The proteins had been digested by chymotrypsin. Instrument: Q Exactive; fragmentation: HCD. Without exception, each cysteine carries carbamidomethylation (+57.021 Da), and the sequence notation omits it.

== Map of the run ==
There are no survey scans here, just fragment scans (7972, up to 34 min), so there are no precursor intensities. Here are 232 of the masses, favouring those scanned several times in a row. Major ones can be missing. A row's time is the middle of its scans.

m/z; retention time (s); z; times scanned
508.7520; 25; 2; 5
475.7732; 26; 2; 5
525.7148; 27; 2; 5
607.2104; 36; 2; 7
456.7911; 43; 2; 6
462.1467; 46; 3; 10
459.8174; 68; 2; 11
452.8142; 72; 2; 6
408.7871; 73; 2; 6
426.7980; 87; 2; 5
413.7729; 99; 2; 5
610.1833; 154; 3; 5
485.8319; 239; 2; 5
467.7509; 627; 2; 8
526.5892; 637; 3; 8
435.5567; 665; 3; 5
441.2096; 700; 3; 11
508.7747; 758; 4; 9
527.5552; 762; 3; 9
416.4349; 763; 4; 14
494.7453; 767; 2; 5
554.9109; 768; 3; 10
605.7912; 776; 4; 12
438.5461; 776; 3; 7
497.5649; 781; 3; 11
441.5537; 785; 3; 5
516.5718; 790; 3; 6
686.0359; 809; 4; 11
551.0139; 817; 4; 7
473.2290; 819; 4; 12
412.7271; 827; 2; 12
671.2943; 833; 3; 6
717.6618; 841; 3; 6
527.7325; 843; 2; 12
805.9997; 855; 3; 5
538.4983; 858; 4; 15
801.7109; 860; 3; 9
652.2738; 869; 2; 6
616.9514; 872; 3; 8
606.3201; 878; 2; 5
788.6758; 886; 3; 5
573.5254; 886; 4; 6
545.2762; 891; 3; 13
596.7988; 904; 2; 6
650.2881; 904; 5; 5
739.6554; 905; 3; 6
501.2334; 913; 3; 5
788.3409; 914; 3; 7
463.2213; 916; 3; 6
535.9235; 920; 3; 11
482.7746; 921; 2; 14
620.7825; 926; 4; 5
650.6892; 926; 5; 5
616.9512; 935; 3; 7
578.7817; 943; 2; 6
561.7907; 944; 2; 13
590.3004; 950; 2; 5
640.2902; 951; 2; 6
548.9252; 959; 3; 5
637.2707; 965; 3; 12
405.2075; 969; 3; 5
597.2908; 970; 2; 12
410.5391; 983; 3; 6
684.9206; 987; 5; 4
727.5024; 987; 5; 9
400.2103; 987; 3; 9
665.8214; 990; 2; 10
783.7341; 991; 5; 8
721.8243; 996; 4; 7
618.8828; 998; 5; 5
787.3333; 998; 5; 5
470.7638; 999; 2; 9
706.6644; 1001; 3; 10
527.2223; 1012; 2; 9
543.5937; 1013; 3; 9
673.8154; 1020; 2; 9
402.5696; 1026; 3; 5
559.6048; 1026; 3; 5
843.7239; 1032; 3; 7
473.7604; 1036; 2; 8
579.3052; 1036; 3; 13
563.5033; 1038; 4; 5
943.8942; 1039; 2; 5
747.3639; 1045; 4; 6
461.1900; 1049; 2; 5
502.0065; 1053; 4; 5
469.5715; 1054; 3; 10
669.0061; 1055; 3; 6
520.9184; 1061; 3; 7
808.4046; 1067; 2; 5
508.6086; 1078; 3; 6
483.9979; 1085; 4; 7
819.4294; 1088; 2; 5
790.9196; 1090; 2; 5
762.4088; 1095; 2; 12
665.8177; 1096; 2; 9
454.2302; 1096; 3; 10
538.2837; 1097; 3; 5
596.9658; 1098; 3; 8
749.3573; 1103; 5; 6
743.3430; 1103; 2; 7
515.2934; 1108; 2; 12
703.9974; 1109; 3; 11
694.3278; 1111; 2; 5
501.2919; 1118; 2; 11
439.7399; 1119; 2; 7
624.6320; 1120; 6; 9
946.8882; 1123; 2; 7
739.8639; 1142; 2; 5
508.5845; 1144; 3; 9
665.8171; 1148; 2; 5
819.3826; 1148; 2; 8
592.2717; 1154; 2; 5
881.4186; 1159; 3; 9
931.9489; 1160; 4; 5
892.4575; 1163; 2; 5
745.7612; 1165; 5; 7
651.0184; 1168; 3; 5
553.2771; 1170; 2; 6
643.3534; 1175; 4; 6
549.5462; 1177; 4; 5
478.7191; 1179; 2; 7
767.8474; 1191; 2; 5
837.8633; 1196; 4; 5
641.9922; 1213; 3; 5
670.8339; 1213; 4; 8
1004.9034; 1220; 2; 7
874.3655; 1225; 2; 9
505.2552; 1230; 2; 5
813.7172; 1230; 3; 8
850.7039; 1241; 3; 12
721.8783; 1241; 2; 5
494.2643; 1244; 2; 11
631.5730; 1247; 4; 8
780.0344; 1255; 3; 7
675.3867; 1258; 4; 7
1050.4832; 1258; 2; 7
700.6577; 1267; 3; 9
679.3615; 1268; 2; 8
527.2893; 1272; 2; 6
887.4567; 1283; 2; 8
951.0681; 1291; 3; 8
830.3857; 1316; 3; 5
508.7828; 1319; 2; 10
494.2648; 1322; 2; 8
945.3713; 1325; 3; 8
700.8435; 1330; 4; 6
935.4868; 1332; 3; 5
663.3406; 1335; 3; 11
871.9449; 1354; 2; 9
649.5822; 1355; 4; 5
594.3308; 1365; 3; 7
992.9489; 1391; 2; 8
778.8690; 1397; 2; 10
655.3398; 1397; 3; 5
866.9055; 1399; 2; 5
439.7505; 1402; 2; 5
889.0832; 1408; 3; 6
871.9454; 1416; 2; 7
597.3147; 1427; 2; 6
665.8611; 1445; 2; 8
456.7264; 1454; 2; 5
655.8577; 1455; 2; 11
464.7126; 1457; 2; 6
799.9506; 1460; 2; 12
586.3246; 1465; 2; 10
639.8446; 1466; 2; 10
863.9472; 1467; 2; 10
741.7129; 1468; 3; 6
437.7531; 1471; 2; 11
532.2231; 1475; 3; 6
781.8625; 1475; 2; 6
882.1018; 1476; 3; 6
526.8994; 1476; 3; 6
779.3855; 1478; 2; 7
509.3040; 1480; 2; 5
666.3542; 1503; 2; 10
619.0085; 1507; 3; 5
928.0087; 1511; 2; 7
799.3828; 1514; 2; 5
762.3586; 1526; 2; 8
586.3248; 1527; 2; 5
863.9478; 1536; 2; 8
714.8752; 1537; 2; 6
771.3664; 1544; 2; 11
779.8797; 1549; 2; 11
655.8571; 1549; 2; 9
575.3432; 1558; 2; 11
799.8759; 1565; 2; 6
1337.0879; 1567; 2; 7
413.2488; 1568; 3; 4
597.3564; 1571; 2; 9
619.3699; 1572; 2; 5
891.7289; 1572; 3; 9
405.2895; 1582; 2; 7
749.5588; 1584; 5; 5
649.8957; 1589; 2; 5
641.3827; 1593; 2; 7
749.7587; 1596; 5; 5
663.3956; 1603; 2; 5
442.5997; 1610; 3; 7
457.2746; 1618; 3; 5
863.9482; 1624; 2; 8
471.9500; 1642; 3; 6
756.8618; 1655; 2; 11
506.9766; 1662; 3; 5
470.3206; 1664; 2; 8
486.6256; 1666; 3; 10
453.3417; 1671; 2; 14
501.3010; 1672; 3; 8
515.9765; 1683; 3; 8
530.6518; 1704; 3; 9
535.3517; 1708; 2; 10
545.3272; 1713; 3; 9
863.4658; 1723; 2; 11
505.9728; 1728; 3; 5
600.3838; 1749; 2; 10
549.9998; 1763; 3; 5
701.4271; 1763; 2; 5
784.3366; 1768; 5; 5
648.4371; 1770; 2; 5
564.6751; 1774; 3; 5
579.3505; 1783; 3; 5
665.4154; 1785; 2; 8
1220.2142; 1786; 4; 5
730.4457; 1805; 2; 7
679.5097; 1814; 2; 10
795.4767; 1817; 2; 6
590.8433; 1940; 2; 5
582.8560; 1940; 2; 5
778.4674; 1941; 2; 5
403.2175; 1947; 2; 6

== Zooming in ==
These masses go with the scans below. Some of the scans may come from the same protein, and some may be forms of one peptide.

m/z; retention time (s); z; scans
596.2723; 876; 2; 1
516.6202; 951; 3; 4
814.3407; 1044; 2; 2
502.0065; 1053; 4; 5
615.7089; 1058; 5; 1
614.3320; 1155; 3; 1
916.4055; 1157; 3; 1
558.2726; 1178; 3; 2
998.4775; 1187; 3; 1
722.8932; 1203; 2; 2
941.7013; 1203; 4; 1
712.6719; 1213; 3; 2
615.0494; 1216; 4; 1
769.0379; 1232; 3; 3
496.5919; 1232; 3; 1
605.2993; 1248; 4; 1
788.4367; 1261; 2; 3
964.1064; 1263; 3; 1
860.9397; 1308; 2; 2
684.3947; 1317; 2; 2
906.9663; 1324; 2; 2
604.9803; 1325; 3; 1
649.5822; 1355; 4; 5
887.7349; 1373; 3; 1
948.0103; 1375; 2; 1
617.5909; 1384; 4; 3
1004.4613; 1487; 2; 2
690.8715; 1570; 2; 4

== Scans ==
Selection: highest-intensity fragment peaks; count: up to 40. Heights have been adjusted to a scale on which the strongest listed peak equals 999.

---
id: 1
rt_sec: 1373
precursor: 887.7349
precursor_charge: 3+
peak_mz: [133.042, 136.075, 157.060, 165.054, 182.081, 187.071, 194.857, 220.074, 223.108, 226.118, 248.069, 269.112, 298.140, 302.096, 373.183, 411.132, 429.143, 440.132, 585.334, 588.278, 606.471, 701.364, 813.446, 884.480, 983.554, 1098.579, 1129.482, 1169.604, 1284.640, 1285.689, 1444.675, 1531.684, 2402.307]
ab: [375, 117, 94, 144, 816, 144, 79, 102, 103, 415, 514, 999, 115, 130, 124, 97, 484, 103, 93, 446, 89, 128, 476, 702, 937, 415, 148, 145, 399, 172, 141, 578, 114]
Peak assignments: 182.08 y1, 269.11 y2, 429.14 y3, 1129.48 y9, 585.33 b5, 813.45 b7, 884.48 b8, 983.55 b9, 1098.58 b10, 1169.60 b11, 1284.64 b12, 1444.68 b13, 1531.68 b14, 411.13 y3-H2O, 298.14 b3-H2O, 187.07 int(DA), 220.07 int(CS-CO), 226.12 int(PQ), 248.07 int(CS), 302.10 int(DAD), 373.18 int(PQF), 588.28 int(PQFSQ), 701.36 int(PQFSQI), 133.04 immonium C(cam), 136.08 immonium Y
Shortlist:
- DSILRVEAVDADCSPQFSQICSY via the M+1 peak, firm

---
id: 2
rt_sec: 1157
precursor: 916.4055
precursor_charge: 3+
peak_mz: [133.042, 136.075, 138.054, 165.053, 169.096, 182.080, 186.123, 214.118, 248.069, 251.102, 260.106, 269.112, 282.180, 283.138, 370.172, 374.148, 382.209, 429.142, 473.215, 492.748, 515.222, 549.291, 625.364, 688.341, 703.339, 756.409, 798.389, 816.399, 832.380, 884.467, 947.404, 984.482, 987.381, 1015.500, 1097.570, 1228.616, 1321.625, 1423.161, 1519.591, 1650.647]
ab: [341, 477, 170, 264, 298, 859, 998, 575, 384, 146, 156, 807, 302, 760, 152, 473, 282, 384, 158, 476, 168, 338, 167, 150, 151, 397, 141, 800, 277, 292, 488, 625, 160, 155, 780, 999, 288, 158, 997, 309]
Peak assignments: 182.08 y1, 269.11 y2, 429.14 y3, 1519.59 y14, 1650.65 y15, 214.12 b2, 374.15 b3, 473.22 b4, 688.34 b6, 816.40 b7, 984.48 b9, 492.75 b9++, 1097.57 b10, 549.29 b10++, 1228.62 b11, 251.10 y2-H2O, 798.39 b7-H2O, 186.12 a2, 169.10 int(PA), 248.07 int(SC), 260.11 int(VC), 282.18 int(PAI), 283.14 int(PGQ), 370.17 int(PGQS), 133.04 immonium C(cam), 136.08 immonium Y
Shortlist:
- NVCVSKQPAIMPGQSYGLEDGSCSY, firm

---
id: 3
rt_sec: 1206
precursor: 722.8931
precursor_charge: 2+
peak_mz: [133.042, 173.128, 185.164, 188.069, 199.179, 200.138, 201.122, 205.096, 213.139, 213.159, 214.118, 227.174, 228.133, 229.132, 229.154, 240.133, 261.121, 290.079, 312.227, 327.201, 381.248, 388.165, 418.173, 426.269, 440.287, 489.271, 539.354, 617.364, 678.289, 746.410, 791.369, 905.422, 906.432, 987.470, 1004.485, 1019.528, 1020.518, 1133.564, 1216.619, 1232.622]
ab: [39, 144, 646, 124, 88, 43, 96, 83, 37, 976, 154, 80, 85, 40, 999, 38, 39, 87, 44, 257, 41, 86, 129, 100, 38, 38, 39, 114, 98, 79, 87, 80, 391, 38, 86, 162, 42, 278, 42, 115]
Peak assignments: 229.15 y2, 489.27 y4, 617.36 y5, 746.41 y6, 906.43 y7, 1019.53 y8, 1133.56 y9, 1232.62 y10, 213.16 b2, 312.23 b3, 426.27 b4, 539.35 b5, 185.16 a2, 200.14 int(NL-CO), 214.12 int(VN), 228.13 int(NL), 261.12 int(PY), 290.08 int(CE), 327.20 int(LVN), 388.17 int(NLC), 418.17 int(CEK), 440.29 int(LVNL), 133.04 immonium C(cam)
Shortlist:
- VLVNLCEKPYPL, firm

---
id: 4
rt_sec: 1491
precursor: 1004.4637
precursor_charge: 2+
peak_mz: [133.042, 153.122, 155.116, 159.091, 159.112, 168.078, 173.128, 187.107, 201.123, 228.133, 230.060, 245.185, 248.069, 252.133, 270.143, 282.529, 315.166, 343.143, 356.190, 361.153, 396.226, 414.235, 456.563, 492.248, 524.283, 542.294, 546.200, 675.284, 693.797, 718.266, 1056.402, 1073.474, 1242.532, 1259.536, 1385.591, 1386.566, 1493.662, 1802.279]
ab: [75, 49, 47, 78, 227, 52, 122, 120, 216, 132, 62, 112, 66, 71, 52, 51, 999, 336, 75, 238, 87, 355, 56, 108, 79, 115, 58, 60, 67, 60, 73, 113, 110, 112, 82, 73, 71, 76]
Peak assignments: 245.19 y2, 492.25 y4, 187.11 b2, 315.17 b3, 414.24 b4, 542.29 b5, 1073.47 b9, 1259.54 b10, 396.23 b4-H2O, 524.28 b5-H2O, 1242.53 b10-NH3, 1385.59 b12-H2O, 1386.57 b12-NH3, 159.11 a2, 173.13 int(SL-CO), 201.12 int(SL), 228.13 int(VQ), 230.06 int(CS-H2O), 248.07 int(CS), 343.14 int(SLC-H2O), 356.19 int(QVQ), 361.15 int(SLC), 546.20 int(QCEQ), 133.04 immonium C(cam), 159.09 immonium W
Shortlist:
- SVQVQCEQNWGSLCSIL, firm

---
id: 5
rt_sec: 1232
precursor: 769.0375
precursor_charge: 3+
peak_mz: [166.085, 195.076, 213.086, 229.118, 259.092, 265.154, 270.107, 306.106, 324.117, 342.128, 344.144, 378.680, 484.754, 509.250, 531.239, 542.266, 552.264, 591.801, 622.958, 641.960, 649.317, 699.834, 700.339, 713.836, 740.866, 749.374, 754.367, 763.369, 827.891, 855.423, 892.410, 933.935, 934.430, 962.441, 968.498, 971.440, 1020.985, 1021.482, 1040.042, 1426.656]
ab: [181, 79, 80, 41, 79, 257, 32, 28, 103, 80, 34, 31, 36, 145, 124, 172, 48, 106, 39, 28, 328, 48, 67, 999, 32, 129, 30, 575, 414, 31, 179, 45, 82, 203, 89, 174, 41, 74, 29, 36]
Peak assignments: 166.09 y1, 265.15 y2, 531.24 b4, 378.68 b6++, 855.42 b7, 968.50 b8, 484.75 b8++, 542.27 b9++, 591.80 b10++, 649.32 b11++, 1426.66 b12, 713.84 b12++, 763.37 b13++, 827.89 b14++, 892.41 b15++, 971.44 b17++, 1020.99 b18++, 754.37 b13-H2O++, 933.94 b16-H2O++, 934.43 b16-NH3++, 962.44 b17-H2O++, 229.12 int(ID), 259.09 int(EE), 344.14 int(VDE), 1021.48 b18++ M+1
Shortlist:
- HQQHPQVIDVDEVEETGVVF, firm

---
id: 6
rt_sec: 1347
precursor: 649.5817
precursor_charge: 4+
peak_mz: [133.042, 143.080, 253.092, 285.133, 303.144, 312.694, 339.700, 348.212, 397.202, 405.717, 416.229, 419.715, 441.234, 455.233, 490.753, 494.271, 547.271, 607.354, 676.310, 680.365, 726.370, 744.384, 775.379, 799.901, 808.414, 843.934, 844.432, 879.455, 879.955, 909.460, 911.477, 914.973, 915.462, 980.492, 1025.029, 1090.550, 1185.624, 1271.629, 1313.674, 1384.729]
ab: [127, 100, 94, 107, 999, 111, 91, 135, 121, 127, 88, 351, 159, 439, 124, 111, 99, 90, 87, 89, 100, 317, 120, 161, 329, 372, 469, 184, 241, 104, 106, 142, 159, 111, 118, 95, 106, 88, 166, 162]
Peak assignments: 303.14 y2, 416.23 y3, 547.27 y4, 676.31 y5, 775.38 y6, 744.38 y12++, 808.41 y13++, 843.93 y14++, 879.46 y15++, 914.97 y16++, 494.27 b4, 607.35 b5, 419.72 b7++, 909.46 b8, 455.23 b8++, 980.49 b9, 490.75 b9++, 1025.03 b18++, 1090.55 b19++, 285.13 y2-H2O, 799.90 y13-NH3++, 143.08 int(AA), 253.09 int(HD), 133.04 immonium C(cam), 844.43 y14++ M+1, 879.96 y15++ M+1
Shortlist:
- LKHDLCAAAQENTRVIVEMIHF, firm

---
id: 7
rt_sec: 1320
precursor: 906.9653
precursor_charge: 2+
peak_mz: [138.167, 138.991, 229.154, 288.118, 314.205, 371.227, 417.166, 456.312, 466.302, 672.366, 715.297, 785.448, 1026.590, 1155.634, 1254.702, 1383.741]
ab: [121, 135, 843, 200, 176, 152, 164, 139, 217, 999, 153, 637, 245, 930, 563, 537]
Peak assignments: 229.15 y2, 672.37 y6, 785.45 y7, 1026.59 y9, 1155.63 y10, 1254.70 y11, 1383.74 y12, 288.12 int(ASE), 314.21 int(LLS)
Shortlist:
- AASEAEVEQLLSERAPL, good

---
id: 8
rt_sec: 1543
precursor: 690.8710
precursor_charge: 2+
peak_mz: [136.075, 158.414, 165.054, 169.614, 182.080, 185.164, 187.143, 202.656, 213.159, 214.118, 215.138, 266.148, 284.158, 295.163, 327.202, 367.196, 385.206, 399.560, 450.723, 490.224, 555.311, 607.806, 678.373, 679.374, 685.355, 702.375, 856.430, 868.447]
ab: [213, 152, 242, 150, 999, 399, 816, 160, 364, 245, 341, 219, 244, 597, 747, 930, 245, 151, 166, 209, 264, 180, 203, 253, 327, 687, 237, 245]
Peak assignments: 182.08 y1, 295.16 y2, 213.16 b2, 327.20 b3, 555.31 b5, 702.38 b6, 685.36 b6-NH3, 868.45 b8-H2O, 185.16 a2, 187.14 int(TL-CO), 214.12 int(NV), 215.14 int(TL), 266.15 int(PSV-H2O), 284.16 int(PSV), 385.21 int(PSVT), 490.22 int(NVEF), 136.08 immonium Y
Shortlist:
- VLNVEFPSVTLY, firm

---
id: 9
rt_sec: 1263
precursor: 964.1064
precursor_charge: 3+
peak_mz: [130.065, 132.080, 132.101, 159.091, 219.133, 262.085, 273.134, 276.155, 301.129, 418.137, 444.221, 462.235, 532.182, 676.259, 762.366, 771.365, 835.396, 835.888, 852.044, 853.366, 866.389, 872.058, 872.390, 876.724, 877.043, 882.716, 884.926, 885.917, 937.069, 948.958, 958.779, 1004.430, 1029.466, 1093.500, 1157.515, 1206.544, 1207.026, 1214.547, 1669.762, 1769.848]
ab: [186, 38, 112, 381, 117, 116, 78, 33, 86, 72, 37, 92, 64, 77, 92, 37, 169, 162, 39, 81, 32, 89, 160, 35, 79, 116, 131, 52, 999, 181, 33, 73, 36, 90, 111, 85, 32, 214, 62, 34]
Peak assignments: 132.10 y1, 219.13 y2, 276.16 y3, 462.24 y4, 262.09 b2, 676.26 b6, 1004.43 b9, 771.37 b14++, 1669.76 b15, 835.40 b15++, 884.93 b16++, 948.96 b17++, 1093.50 b19++, 1157.52 b20++, 1214.55 b21++, 444.22 y4-H2O, 762.37 b14-H2O++, 273.13 int(NW-CO), 301.13 int(NW), 418.14 int(QCE), 532.18 int(CEQN), 159.09 immonium W
Shortlist:
- TCGEEVKEAITHSVQVQCEQNWGSL via the M+1 peak, firm

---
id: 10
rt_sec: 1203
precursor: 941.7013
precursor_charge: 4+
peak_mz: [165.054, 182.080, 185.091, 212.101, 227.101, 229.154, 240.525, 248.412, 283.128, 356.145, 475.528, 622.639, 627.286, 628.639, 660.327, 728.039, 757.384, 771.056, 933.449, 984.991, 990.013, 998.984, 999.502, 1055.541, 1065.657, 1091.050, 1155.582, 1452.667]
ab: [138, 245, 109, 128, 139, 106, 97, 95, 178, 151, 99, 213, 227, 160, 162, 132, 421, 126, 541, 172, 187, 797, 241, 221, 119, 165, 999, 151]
Peak assignments: 182.08 y1, 283.13 y2, 1452.67 y12, 757.38 b13++, 628.64 b17+++, 998.98 b18++, 1055.54 b19++, 1091.05 b20++, 1155.58 b21++, 933.45 b17-H2O++, 990.01 b18-H2O++, 227.10 int(PE), 356.15 int(EPE)
Shortlist:
- KEKCPGCRIIGVDPEGSILAEPEELNQTEQTTY via the M+2 peak, good

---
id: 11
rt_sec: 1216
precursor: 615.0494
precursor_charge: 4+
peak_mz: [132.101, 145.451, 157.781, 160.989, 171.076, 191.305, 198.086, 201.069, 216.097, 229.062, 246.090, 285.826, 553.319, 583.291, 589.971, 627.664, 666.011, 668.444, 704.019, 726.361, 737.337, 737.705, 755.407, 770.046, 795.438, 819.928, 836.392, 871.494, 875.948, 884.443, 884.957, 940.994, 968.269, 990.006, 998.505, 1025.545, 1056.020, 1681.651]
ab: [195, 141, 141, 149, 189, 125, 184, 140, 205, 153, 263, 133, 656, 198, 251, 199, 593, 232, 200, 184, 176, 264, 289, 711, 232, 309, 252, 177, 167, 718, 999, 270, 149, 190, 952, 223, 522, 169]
Peak assignments: 132.10 y1, 553.32 y4, 795.44 y6, 755.41 y12++, 819.93 y13++, 884.44 y14++, 589.97 y14+++, 940.99 y15++, 627.66 y15+++, 998.51 y16++, 666.01 y16+++, 704.02 y17+++, 737.71 y18+++, 246.09 b2, 229.06 b2-NH3, 198.09 int(NT-H2O), 216.10 int(NT)
Shortlist:
- MNTNDLEESRQLTEEIQRHL via the M+1 peak, firm

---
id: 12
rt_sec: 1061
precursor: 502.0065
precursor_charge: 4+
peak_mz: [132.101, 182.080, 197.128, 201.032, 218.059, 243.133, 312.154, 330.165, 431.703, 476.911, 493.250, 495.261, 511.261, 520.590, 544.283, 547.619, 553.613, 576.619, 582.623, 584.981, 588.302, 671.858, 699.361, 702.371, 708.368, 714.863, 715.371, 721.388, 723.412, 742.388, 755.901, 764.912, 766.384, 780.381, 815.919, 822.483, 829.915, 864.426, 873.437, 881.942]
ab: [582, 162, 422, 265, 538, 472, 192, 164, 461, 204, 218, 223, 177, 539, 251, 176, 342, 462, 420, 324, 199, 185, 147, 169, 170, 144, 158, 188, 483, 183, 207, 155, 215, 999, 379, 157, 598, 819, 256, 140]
Peak assignments: 132.10 y1, 218.06 b2, 702.37 b6, 431.70 b7++, 714.86 b12++, 476.91 b12+++, 780.38 b13++, 520.59 b13+++, 829.92 b14++, 553.61 b14+++, 873.44 b15++, 582.62 b15+++, 243.13 y2-NH3, 330.17 y3-NH3, 864.43 b15-H2O++, 715.37 b12++ M+1
Shortlist:
- GCISRKCPAIREMVSQL, firm

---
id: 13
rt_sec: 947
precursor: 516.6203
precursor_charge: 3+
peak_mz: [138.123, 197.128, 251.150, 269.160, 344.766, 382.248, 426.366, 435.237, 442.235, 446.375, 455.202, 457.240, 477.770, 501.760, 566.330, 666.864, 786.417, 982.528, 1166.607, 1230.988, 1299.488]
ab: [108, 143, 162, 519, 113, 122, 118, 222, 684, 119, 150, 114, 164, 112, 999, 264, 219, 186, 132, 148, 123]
Peak assignments: 269.16 y2, 382.25 y3, 566.33 y5, 666.86 y12++, 786.42 b7, 442.24 b8++, 982.53 b9, 1166.61 b11, 251.15 y2-H2O, 197.13 int(PV), 435.24 int(PSLH)
Shortlist:
- SKDVREAPVPSLHL, good

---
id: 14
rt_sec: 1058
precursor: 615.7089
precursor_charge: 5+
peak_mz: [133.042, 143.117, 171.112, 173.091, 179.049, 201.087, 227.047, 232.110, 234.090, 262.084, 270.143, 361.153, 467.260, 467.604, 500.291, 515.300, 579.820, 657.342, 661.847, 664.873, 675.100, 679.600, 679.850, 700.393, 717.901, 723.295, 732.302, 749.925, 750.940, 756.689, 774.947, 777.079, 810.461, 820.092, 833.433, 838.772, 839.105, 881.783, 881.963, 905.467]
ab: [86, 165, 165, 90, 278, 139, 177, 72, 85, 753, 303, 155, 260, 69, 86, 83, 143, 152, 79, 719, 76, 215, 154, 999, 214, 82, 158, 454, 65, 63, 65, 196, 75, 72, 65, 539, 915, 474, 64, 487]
Peak assignments: 515.30 y9++, 579.82 y10++, 664.87 y12++, 700.39 y13++, 467.26 y13+++, 749.93 y14++, 500.29 y14+++, 777.08 y21+++, 838.77 y23+++, 881.78 y24+++, 905.47 y25+++, 262.08 b2, 361.15 b3, 732.30 b13++, 723.30 b13-H2O++, 234.09 a2, 143.12 int(VA-CO), 171.11 int(VA), 173.09 int(AE-CO), 201.09 int(AE), 133.04 immonium C(cam), 839.11 y23+++ M+1
Shortlist:
- TCVAEGQCQRGSEIVAGLEKMPARRASL, good

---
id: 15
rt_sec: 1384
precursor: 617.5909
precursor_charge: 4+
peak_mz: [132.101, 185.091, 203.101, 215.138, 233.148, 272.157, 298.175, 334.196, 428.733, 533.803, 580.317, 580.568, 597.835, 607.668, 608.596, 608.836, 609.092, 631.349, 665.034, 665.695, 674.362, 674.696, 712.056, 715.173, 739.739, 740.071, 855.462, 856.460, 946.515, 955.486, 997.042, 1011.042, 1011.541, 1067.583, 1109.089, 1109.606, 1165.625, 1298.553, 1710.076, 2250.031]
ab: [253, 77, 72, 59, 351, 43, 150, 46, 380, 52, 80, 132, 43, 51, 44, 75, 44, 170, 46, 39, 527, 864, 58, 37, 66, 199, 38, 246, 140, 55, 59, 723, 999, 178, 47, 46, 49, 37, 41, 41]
Peak assignments: 132.10 y1, 233.15 y2, 334.20 y3, 856.46 b7, 428.73 b7++, 533.80 b9++, 597.84 b10++, 607.67 b15+++, 946.52 b16++, 631.35 b16+++, 1011.04 b17++, 674.36 b17+++, 1067.58 b18++, 712.06 b18+++, 215.14 y2-H2O, 1109.09 b19-H2O++, 185.09 int(TT-H2O), 203.10 int(TT), 674.70 b17+++ M+1, 1011.54 b17++ M+1
Shortlist:
- IRQQKSDPIQEIRDLAEITTL, good

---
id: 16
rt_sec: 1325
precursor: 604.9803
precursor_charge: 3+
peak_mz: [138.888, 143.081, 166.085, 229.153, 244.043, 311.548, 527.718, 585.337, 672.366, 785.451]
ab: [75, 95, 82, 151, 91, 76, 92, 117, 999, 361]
Same neutral mass as scan 7, in a different charge state and at about the same time. Shared peaks include scan 7's y2, y6 and y7.
Peak assignments: 229.15 y2, 585.34 y5, 672.37 y6, 785.45 y7, 143.08 b2
Shortlist:
- AASEAEVEQLLSERAPL, good

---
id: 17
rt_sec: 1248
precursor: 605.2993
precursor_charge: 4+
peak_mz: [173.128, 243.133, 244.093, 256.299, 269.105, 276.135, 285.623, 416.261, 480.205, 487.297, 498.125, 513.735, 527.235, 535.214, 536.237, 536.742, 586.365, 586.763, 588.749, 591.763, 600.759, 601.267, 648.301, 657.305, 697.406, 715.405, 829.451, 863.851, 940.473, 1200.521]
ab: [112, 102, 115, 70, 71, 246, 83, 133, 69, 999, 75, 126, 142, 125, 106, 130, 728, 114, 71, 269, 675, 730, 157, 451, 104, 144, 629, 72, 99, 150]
Peak assignments: 416.26 y3, 487.30 y4, 586.37 y5, 715.41 y6, 829.45 y7, 269.11 b2, 536.24 b9++, 1200.52 b10, 600.76 b10++, 657.31 b11++, 243.13 y2-NH3, 697.41 y6-H2O, 940.47 y8-NH3, 527.24 b9-H2O++, 591.76 b10-H2O++, 648.30 b11-H2O++, 244.09 int(NE), 276.14 int(FQ), 536.74 b9++ M+1
Shortlist:
- HMKEDTESLEIFQNEVARQL via the M+1 peak, good

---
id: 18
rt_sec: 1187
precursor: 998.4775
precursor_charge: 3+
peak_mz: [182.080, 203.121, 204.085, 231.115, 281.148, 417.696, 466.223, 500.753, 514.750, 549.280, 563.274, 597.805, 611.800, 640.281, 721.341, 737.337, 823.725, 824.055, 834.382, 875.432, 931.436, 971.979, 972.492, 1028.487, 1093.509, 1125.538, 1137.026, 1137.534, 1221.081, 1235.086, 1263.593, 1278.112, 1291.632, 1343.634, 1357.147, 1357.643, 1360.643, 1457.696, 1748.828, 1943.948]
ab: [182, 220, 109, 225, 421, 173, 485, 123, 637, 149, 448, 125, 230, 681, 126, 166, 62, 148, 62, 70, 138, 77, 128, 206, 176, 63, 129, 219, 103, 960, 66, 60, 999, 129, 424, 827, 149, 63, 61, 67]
Peak assignments: 182.08 y1, 281.15 y2, 640.28 b6, 737.34 b7, 834.38 b8, 417.70 b8++, 931.44 b9, 466.22 b9++, 1028.49 b10, 514.75 b10++, 1125.54 b11, 563.27 b11++, 611.80 b12++, 1093.51 b21++, 1137.03 b22++, 1235.09 b24++, 1291.63 b25++, 1357.15 b26++, 203.12 int(MV-CO), 231.12 int(MV), 1137.53 b22++ M+1, 1357.64 b26++ M+1
Shortlist:
- GPQYGHPPPPPPPPEYGPHADSPVLMVY, good

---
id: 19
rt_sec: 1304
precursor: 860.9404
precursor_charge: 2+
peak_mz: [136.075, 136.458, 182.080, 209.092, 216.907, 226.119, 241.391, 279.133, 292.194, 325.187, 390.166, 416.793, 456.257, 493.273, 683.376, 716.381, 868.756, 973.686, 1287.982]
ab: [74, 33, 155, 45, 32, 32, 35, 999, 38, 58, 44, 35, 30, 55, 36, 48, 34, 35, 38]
Peak assignments: 182.08 y1, 279.13 y2, 226.12 b2, 209.09 b2-NH3, 136.08 immonium Y
Shortlist:
- QPSSAVVVTWESVAPY via the M+1 peak, tentative

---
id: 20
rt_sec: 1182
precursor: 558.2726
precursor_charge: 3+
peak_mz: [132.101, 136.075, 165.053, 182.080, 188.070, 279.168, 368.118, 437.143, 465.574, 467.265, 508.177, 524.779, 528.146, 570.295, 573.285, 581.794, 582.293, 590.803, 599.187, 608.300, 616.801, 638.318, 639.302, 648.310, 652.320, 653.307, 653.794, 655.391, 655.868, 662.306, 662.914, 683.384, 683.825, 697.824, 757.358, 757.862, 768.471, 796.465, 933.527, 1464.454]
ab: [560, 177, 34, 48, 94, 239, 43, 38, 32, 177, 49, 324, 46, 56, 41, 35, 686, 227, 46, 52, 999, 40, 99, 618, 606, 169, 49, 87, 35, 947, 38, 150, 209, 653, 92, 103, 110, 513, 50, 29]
Peak assignments: 132.10 y1, 279.17 y2, 570.30 b5, 683.38 b6, 796.47 b7, 933.53 b8, 467.27 b8++, 524.78 b9++, 582.29 b10++, 662.31 b11++, 697.82 b12++, 573.29 b10-H2O++, 653.31 b11-H2O++, 653.79 b11-NH3++, 655.39 a6, 768.47 a7, 368.12 int(HDD), 528.15 int(HDDC)
Shortlist:
- ERVANILHDDCAFL, firm

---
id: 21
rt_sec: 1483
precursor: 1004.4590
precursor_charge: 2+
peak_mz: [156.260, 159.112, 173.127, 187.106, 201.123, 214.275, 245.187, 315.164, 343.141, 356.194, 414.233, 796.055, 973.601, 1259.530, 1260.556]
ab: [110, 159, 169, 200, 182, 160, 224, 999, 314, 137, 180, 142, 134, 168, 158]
The same precursor as scan 4 and at about the same time. The peaks in common include scan 4's b2, b3, b4, b10 and y2.
Peak assignments: 245.19 y2, 187.11 b2, 315.16 b3, 414.23 b4, 1259.53 b10, 159.11 a2, 173.13 int(SL-CO), 201.12 int(SL)
Shortlist:
- SVQVQCEQNWGSLCSIL, good

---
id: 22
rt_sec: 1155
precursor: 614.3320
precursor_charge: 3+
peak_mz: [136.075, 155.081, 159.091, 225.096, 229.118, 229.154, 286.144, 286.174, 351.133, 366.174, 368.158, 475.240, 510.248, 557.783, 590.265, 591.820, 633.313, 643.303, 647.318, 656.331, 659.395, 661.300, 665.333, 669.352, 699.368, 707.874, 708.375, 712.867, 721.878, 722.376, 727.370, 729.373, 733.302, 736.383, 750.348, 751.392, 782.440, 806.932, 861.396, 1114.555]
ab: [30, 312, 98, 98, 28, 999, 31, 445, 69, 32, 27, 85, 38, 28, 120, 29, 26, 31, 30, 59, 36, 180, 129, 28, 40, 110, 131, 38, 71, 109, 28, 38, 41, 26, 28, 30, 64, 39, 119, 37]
Peak assignments: 229.15 y2, 286.17 y3, 225.10 b2, 475.24 b4, 590.27 b5, 661.30 b6, 1114.56 b10, 557.78 b10++, 665.33 b13++, 721.88 b14++, 806.93 b16++, 229.12 b4-H2O++, 643.30 b6-H2O, 656.33 b13-H2O++, 712.87 b14-H2O++, 155.08 int(GP), 366.17 int(HID), 722.38 b14++ M+1
Shortlist:
- HSHIDAPKDIASGLIGPL, firm

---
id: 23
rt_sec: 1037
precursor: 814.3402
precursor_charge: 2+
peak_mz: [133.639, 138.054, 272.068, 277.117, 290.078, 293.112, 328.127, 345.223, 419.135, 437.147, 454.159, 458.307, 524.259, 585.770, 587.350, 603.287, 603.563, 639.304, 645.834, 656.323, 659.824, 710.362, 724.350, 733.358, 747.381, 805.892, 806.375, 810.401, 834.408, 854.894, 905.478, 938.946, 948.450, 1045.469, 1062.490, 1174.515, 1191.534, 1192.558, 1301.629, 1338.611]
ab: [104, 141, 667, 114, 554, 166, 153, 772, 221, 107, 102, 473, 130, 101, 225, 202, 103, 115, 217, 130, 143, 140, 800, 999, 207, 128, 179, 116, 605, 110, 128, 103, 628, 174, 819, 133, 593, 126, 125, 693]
Peak assignments: 345.22 y3, 458.31 y4, 587.35 y5, 747.38 y6, 834.41 y7, 948.45 y8, 1062.49 y9, 1191.53 y10, 1338.61 y11, 290.08 b2, 437.15 b3, 1045.47 y9-NH3, 1174.52 y10-NH3, 272.07 b2-H2O, 419.14 b3-H2O, 277.12 int(FE)
Shortlist:
- ECFENNSCEIRGL, firm

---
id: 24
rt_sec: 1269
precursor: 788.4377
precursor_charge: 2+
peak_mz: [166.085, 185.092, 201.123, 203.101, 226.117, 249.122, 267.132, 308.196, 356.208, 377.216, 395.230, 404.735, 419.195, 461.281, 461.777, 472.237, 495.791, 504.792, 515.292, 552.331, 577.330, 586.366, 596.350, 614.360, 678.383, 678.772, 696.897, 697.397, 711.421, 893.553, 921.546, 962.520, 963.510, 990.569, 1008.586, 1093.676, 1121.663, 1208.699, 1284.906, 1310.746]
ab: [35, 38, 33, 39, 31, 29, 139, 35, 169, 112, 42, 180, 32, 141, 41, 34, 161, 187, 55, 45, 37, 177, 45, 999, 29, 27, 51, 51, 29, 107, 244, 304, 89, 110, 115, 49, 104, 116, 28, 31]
Peak assignments: 166.09 y1, 267.13 y2, 962.52 y9, 515.29 b5, 614.36 b6, 711.42 b7, 356.21 b7++, 404.74 b8++, 921.55 b9, 461.28 b9++, 1008.59 b10, 504.79 b10++, 1121.66 b11, 1208.70 b12, 249.12 y2-H2O, 596.35 b6-H2O, 990.57 b10-H2O, 495.79 b10-H2O++, 552.33 b11-H2O++, 696.90 b14-H2O++, 697.40 b14-NH3++, 586.37 a6, 893.55 a9, 1093.68 a11, 185.09 int(TT-H2O), 201.12 int(IS), 203.10 int(TT), 308.20 int(PPI), 395.23 int(PPIS)
Shortlist:
- TSRAVVPPISLSTTF, firm

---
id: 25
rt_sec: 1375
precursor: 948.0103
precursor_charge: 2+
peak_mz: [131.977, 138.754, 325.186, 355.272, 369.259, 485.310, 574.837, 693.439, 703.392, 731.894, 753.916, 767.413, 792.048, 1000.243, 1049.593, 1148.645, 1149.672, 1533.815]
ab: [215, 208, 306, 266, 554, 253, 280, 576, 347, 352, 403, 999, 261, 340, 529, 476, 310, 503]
Peak assignments: 369.26 b3, 693.44 b6, 1049.59 b9, 1148.65 b10, 574.84 b10++, 703.39 b12++, 731.89 b13++, 1533.82 b14, 767.41 b14++, 325.19 int(LPN)
Shortlist:
- RVLPNLPCVVQEGAIVM, good

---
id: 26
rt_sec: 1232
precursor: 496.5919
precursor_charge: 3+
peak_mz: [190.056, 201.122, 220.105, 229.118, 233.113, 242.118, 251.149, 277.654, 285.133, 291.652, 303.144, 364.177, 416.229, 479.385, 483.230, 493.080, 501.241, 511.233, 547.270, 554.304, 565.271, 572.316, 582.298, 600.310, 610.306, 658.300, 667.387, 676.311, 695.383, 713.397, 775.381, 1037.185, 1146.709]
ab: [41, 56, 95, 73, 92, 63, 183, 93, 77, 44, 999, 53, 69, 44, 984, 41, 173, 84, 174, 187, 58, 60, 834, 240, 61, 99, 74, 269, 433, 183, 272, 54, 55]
Compared with scan 6, this peptide measures about 1107.54 Da lighter. The peaks in common include that scan's y2, y3, y4, y5 and y6.
Peak assignments: 303.14 y2, 416.23 y3, 547.27 y4, 676.31 y5, 775.38 y6, 572.32 y9++, 501.24 b4, 600.31 b5, 713.40 b6, 285.13 y2-H2O, 658.30 y5-H2O, 483.23 b4-H2O, 242.12 b4-H2O++, 582.30 b5-H2O, 291.65 b5-H2O++, 695.38 b6-H2O, 201.12 int(VE-CO), 229.12 int(VE), 251.15 int(IH), 511.23 int(EMIH)
Shortlist:
- ENTRVIVEMIHF, firm

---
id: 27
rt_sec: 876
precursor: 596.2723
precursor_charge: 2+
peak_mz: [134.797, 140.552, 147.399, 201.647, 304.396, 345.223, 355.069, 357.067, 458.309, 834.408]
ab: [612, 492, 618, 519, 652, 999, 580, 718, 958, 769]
Against scan 23, this peptide measures about 436.14 Da lighter. The peaks in common include scan 23's y3, y4 and y7.
Peak assignments: 345.22 y3, 458.31 y4, 834.41 y7
Shortlist:
- ENNSCEIRGL, good

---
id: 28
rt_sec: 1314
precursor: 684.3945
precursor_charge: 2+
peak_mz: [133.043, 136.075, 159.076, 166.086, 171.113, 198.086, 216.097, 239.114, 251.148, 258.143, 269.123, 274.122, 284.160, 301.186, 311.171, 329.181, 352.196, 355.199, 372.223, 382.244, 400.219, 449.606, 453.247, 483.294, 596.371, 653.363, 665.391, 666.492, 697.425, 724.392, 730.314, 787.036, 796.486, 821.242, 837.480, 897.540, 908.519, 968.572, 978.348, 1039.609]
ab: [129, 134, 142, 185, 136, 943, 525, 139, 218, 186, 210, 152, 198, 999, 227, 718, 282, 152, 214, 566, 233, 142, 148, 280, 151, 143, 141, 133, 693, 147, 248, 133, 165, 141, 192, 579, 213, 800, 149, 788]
Peak assignments: 382.24 y3, 483.29 y4, 596.37 y5, 697.43 y6, 796.49 y7, 897.54 y8, 968.57 y9, 1039.61 y10, 159.08 b2, 216.10 b3, 329.18 b4, 400.22 b5, 198.09 b3-H2O, 311.17 b4-H2O, 453.25 b6-H2O, 653.36 b8-H2O, 301.19 a4, 372.22 a5, 171.11 int(GL), 239.11 int(TH), 251.15 int(HL), 258.14 int(SGL), 352.20 int(ITH)
Shortlist:
- ASGLAATVTITHLL, firm

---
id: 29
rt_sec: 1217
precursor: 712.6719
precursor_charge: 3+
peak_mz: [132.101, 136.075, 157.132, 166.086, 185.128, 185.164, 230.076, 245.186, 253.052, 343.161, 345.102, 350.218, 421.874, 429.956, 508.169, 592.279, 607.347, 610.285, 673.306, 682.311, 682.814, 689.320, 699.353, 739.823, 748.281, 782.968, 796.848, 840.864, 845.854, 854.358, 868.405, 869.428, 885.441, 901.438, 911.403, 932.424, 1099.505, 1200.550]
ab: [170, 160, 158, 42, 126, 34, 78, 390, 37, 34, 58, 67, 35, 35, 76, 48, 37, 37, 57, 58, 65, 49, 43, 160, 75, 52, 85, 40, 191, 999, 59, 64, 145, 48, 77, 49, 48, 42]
Peak assignments: 132.10 y1, 245.19 y2, 350.22 b3, 1099.51 b9, 1200.55 b10, 682.31 b11++, 739.82 b12++, 796.85 b13++, 854.36 b14++, 673.31 b11-H2O++, 845.85 b14-NH3++, 185.16 a2, 157.13 int(IA-CO), 185.13 int(IA), 230.08 int(DN), 343.16 int(NDI), 345.10 int(DND), 508.17 int(YDND), 136.08 immonium Y, 682.81 b11++ M+1
Shortlist:
- IVHKEFDDDTYDNDIALL, firm

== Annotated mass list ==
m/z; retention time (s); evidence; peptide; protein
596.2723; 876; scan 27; ENNSCEIRGL; -
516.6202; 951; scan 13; SKDVREAPVPSLHL; -
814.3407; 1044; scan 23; ECFENNSCEIRGL; -
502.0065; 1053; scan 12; GCISRKCPAIREMVSQL; -
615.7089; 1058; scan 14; TCVAEGQCQRGSEIVAGLEKMPARRASL; -
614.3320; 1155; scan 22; HSHIDAPKDIASGLIGPL; -
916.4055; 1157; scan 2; NVCVSKQPAIMPGQSYGLEDGSCSY; Hnrnpl
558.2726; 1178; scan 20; ERVANILHDDCAFL; -
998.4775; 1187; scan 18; GPQYGHPPPPPPPPEYGPHADSPVLMVY; -
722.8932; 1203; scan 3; VLVNLCEKPYPL; -
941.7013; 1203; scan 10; KEKCPGCRIIGVDPEGSILAEPEELNQTEQTTY via the M+2 peak; -
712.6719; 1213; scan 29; IVHKEFDDDTYDNDIALL; -
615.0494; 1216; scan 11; MNTNDLEESRQLTEEIQRHL via the M+1 peak; -
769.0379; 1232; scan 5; HQQHPQVIDVDEVEETGVVF; -
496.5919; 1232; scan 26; ENTRVIVEMIHF; -
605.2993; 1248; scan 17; HMKEDTESLEIFQNEVARQL via the M+1 peak; -
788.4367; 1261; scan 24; TSRAVVPPISLSTTF; -
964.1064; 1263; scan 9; TCGEEVKEAITHSVQVQCEQNWGSL via the M+1 peak; -
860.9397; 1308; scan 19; QPSSAVVVTWESVAPY via the M+1 peak (only a guess); -
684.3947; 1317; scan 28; ASGLAATVTITHLL; -
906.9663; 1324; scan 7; AASEAEVEQLLSERAPL; -
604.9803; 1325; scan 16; AASEAEVEQLLSERAPL; -
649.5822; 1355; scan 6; LKHDLCAAAQENTRVIVEMIHF; -
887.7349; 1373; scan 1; DSILRVEAVDADCSPQFSQICSY via the M+1 peak; -
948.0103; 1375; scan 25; RVLPNLPCVVQEGAIVM; -
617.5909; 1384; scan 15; IRQQKSDPIQEIRDLAEITTL; -
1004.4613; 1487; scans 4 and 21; SVQVQCEQNWGSLCSIL; -
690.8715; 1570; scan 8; VLNVEFPSVTLY; -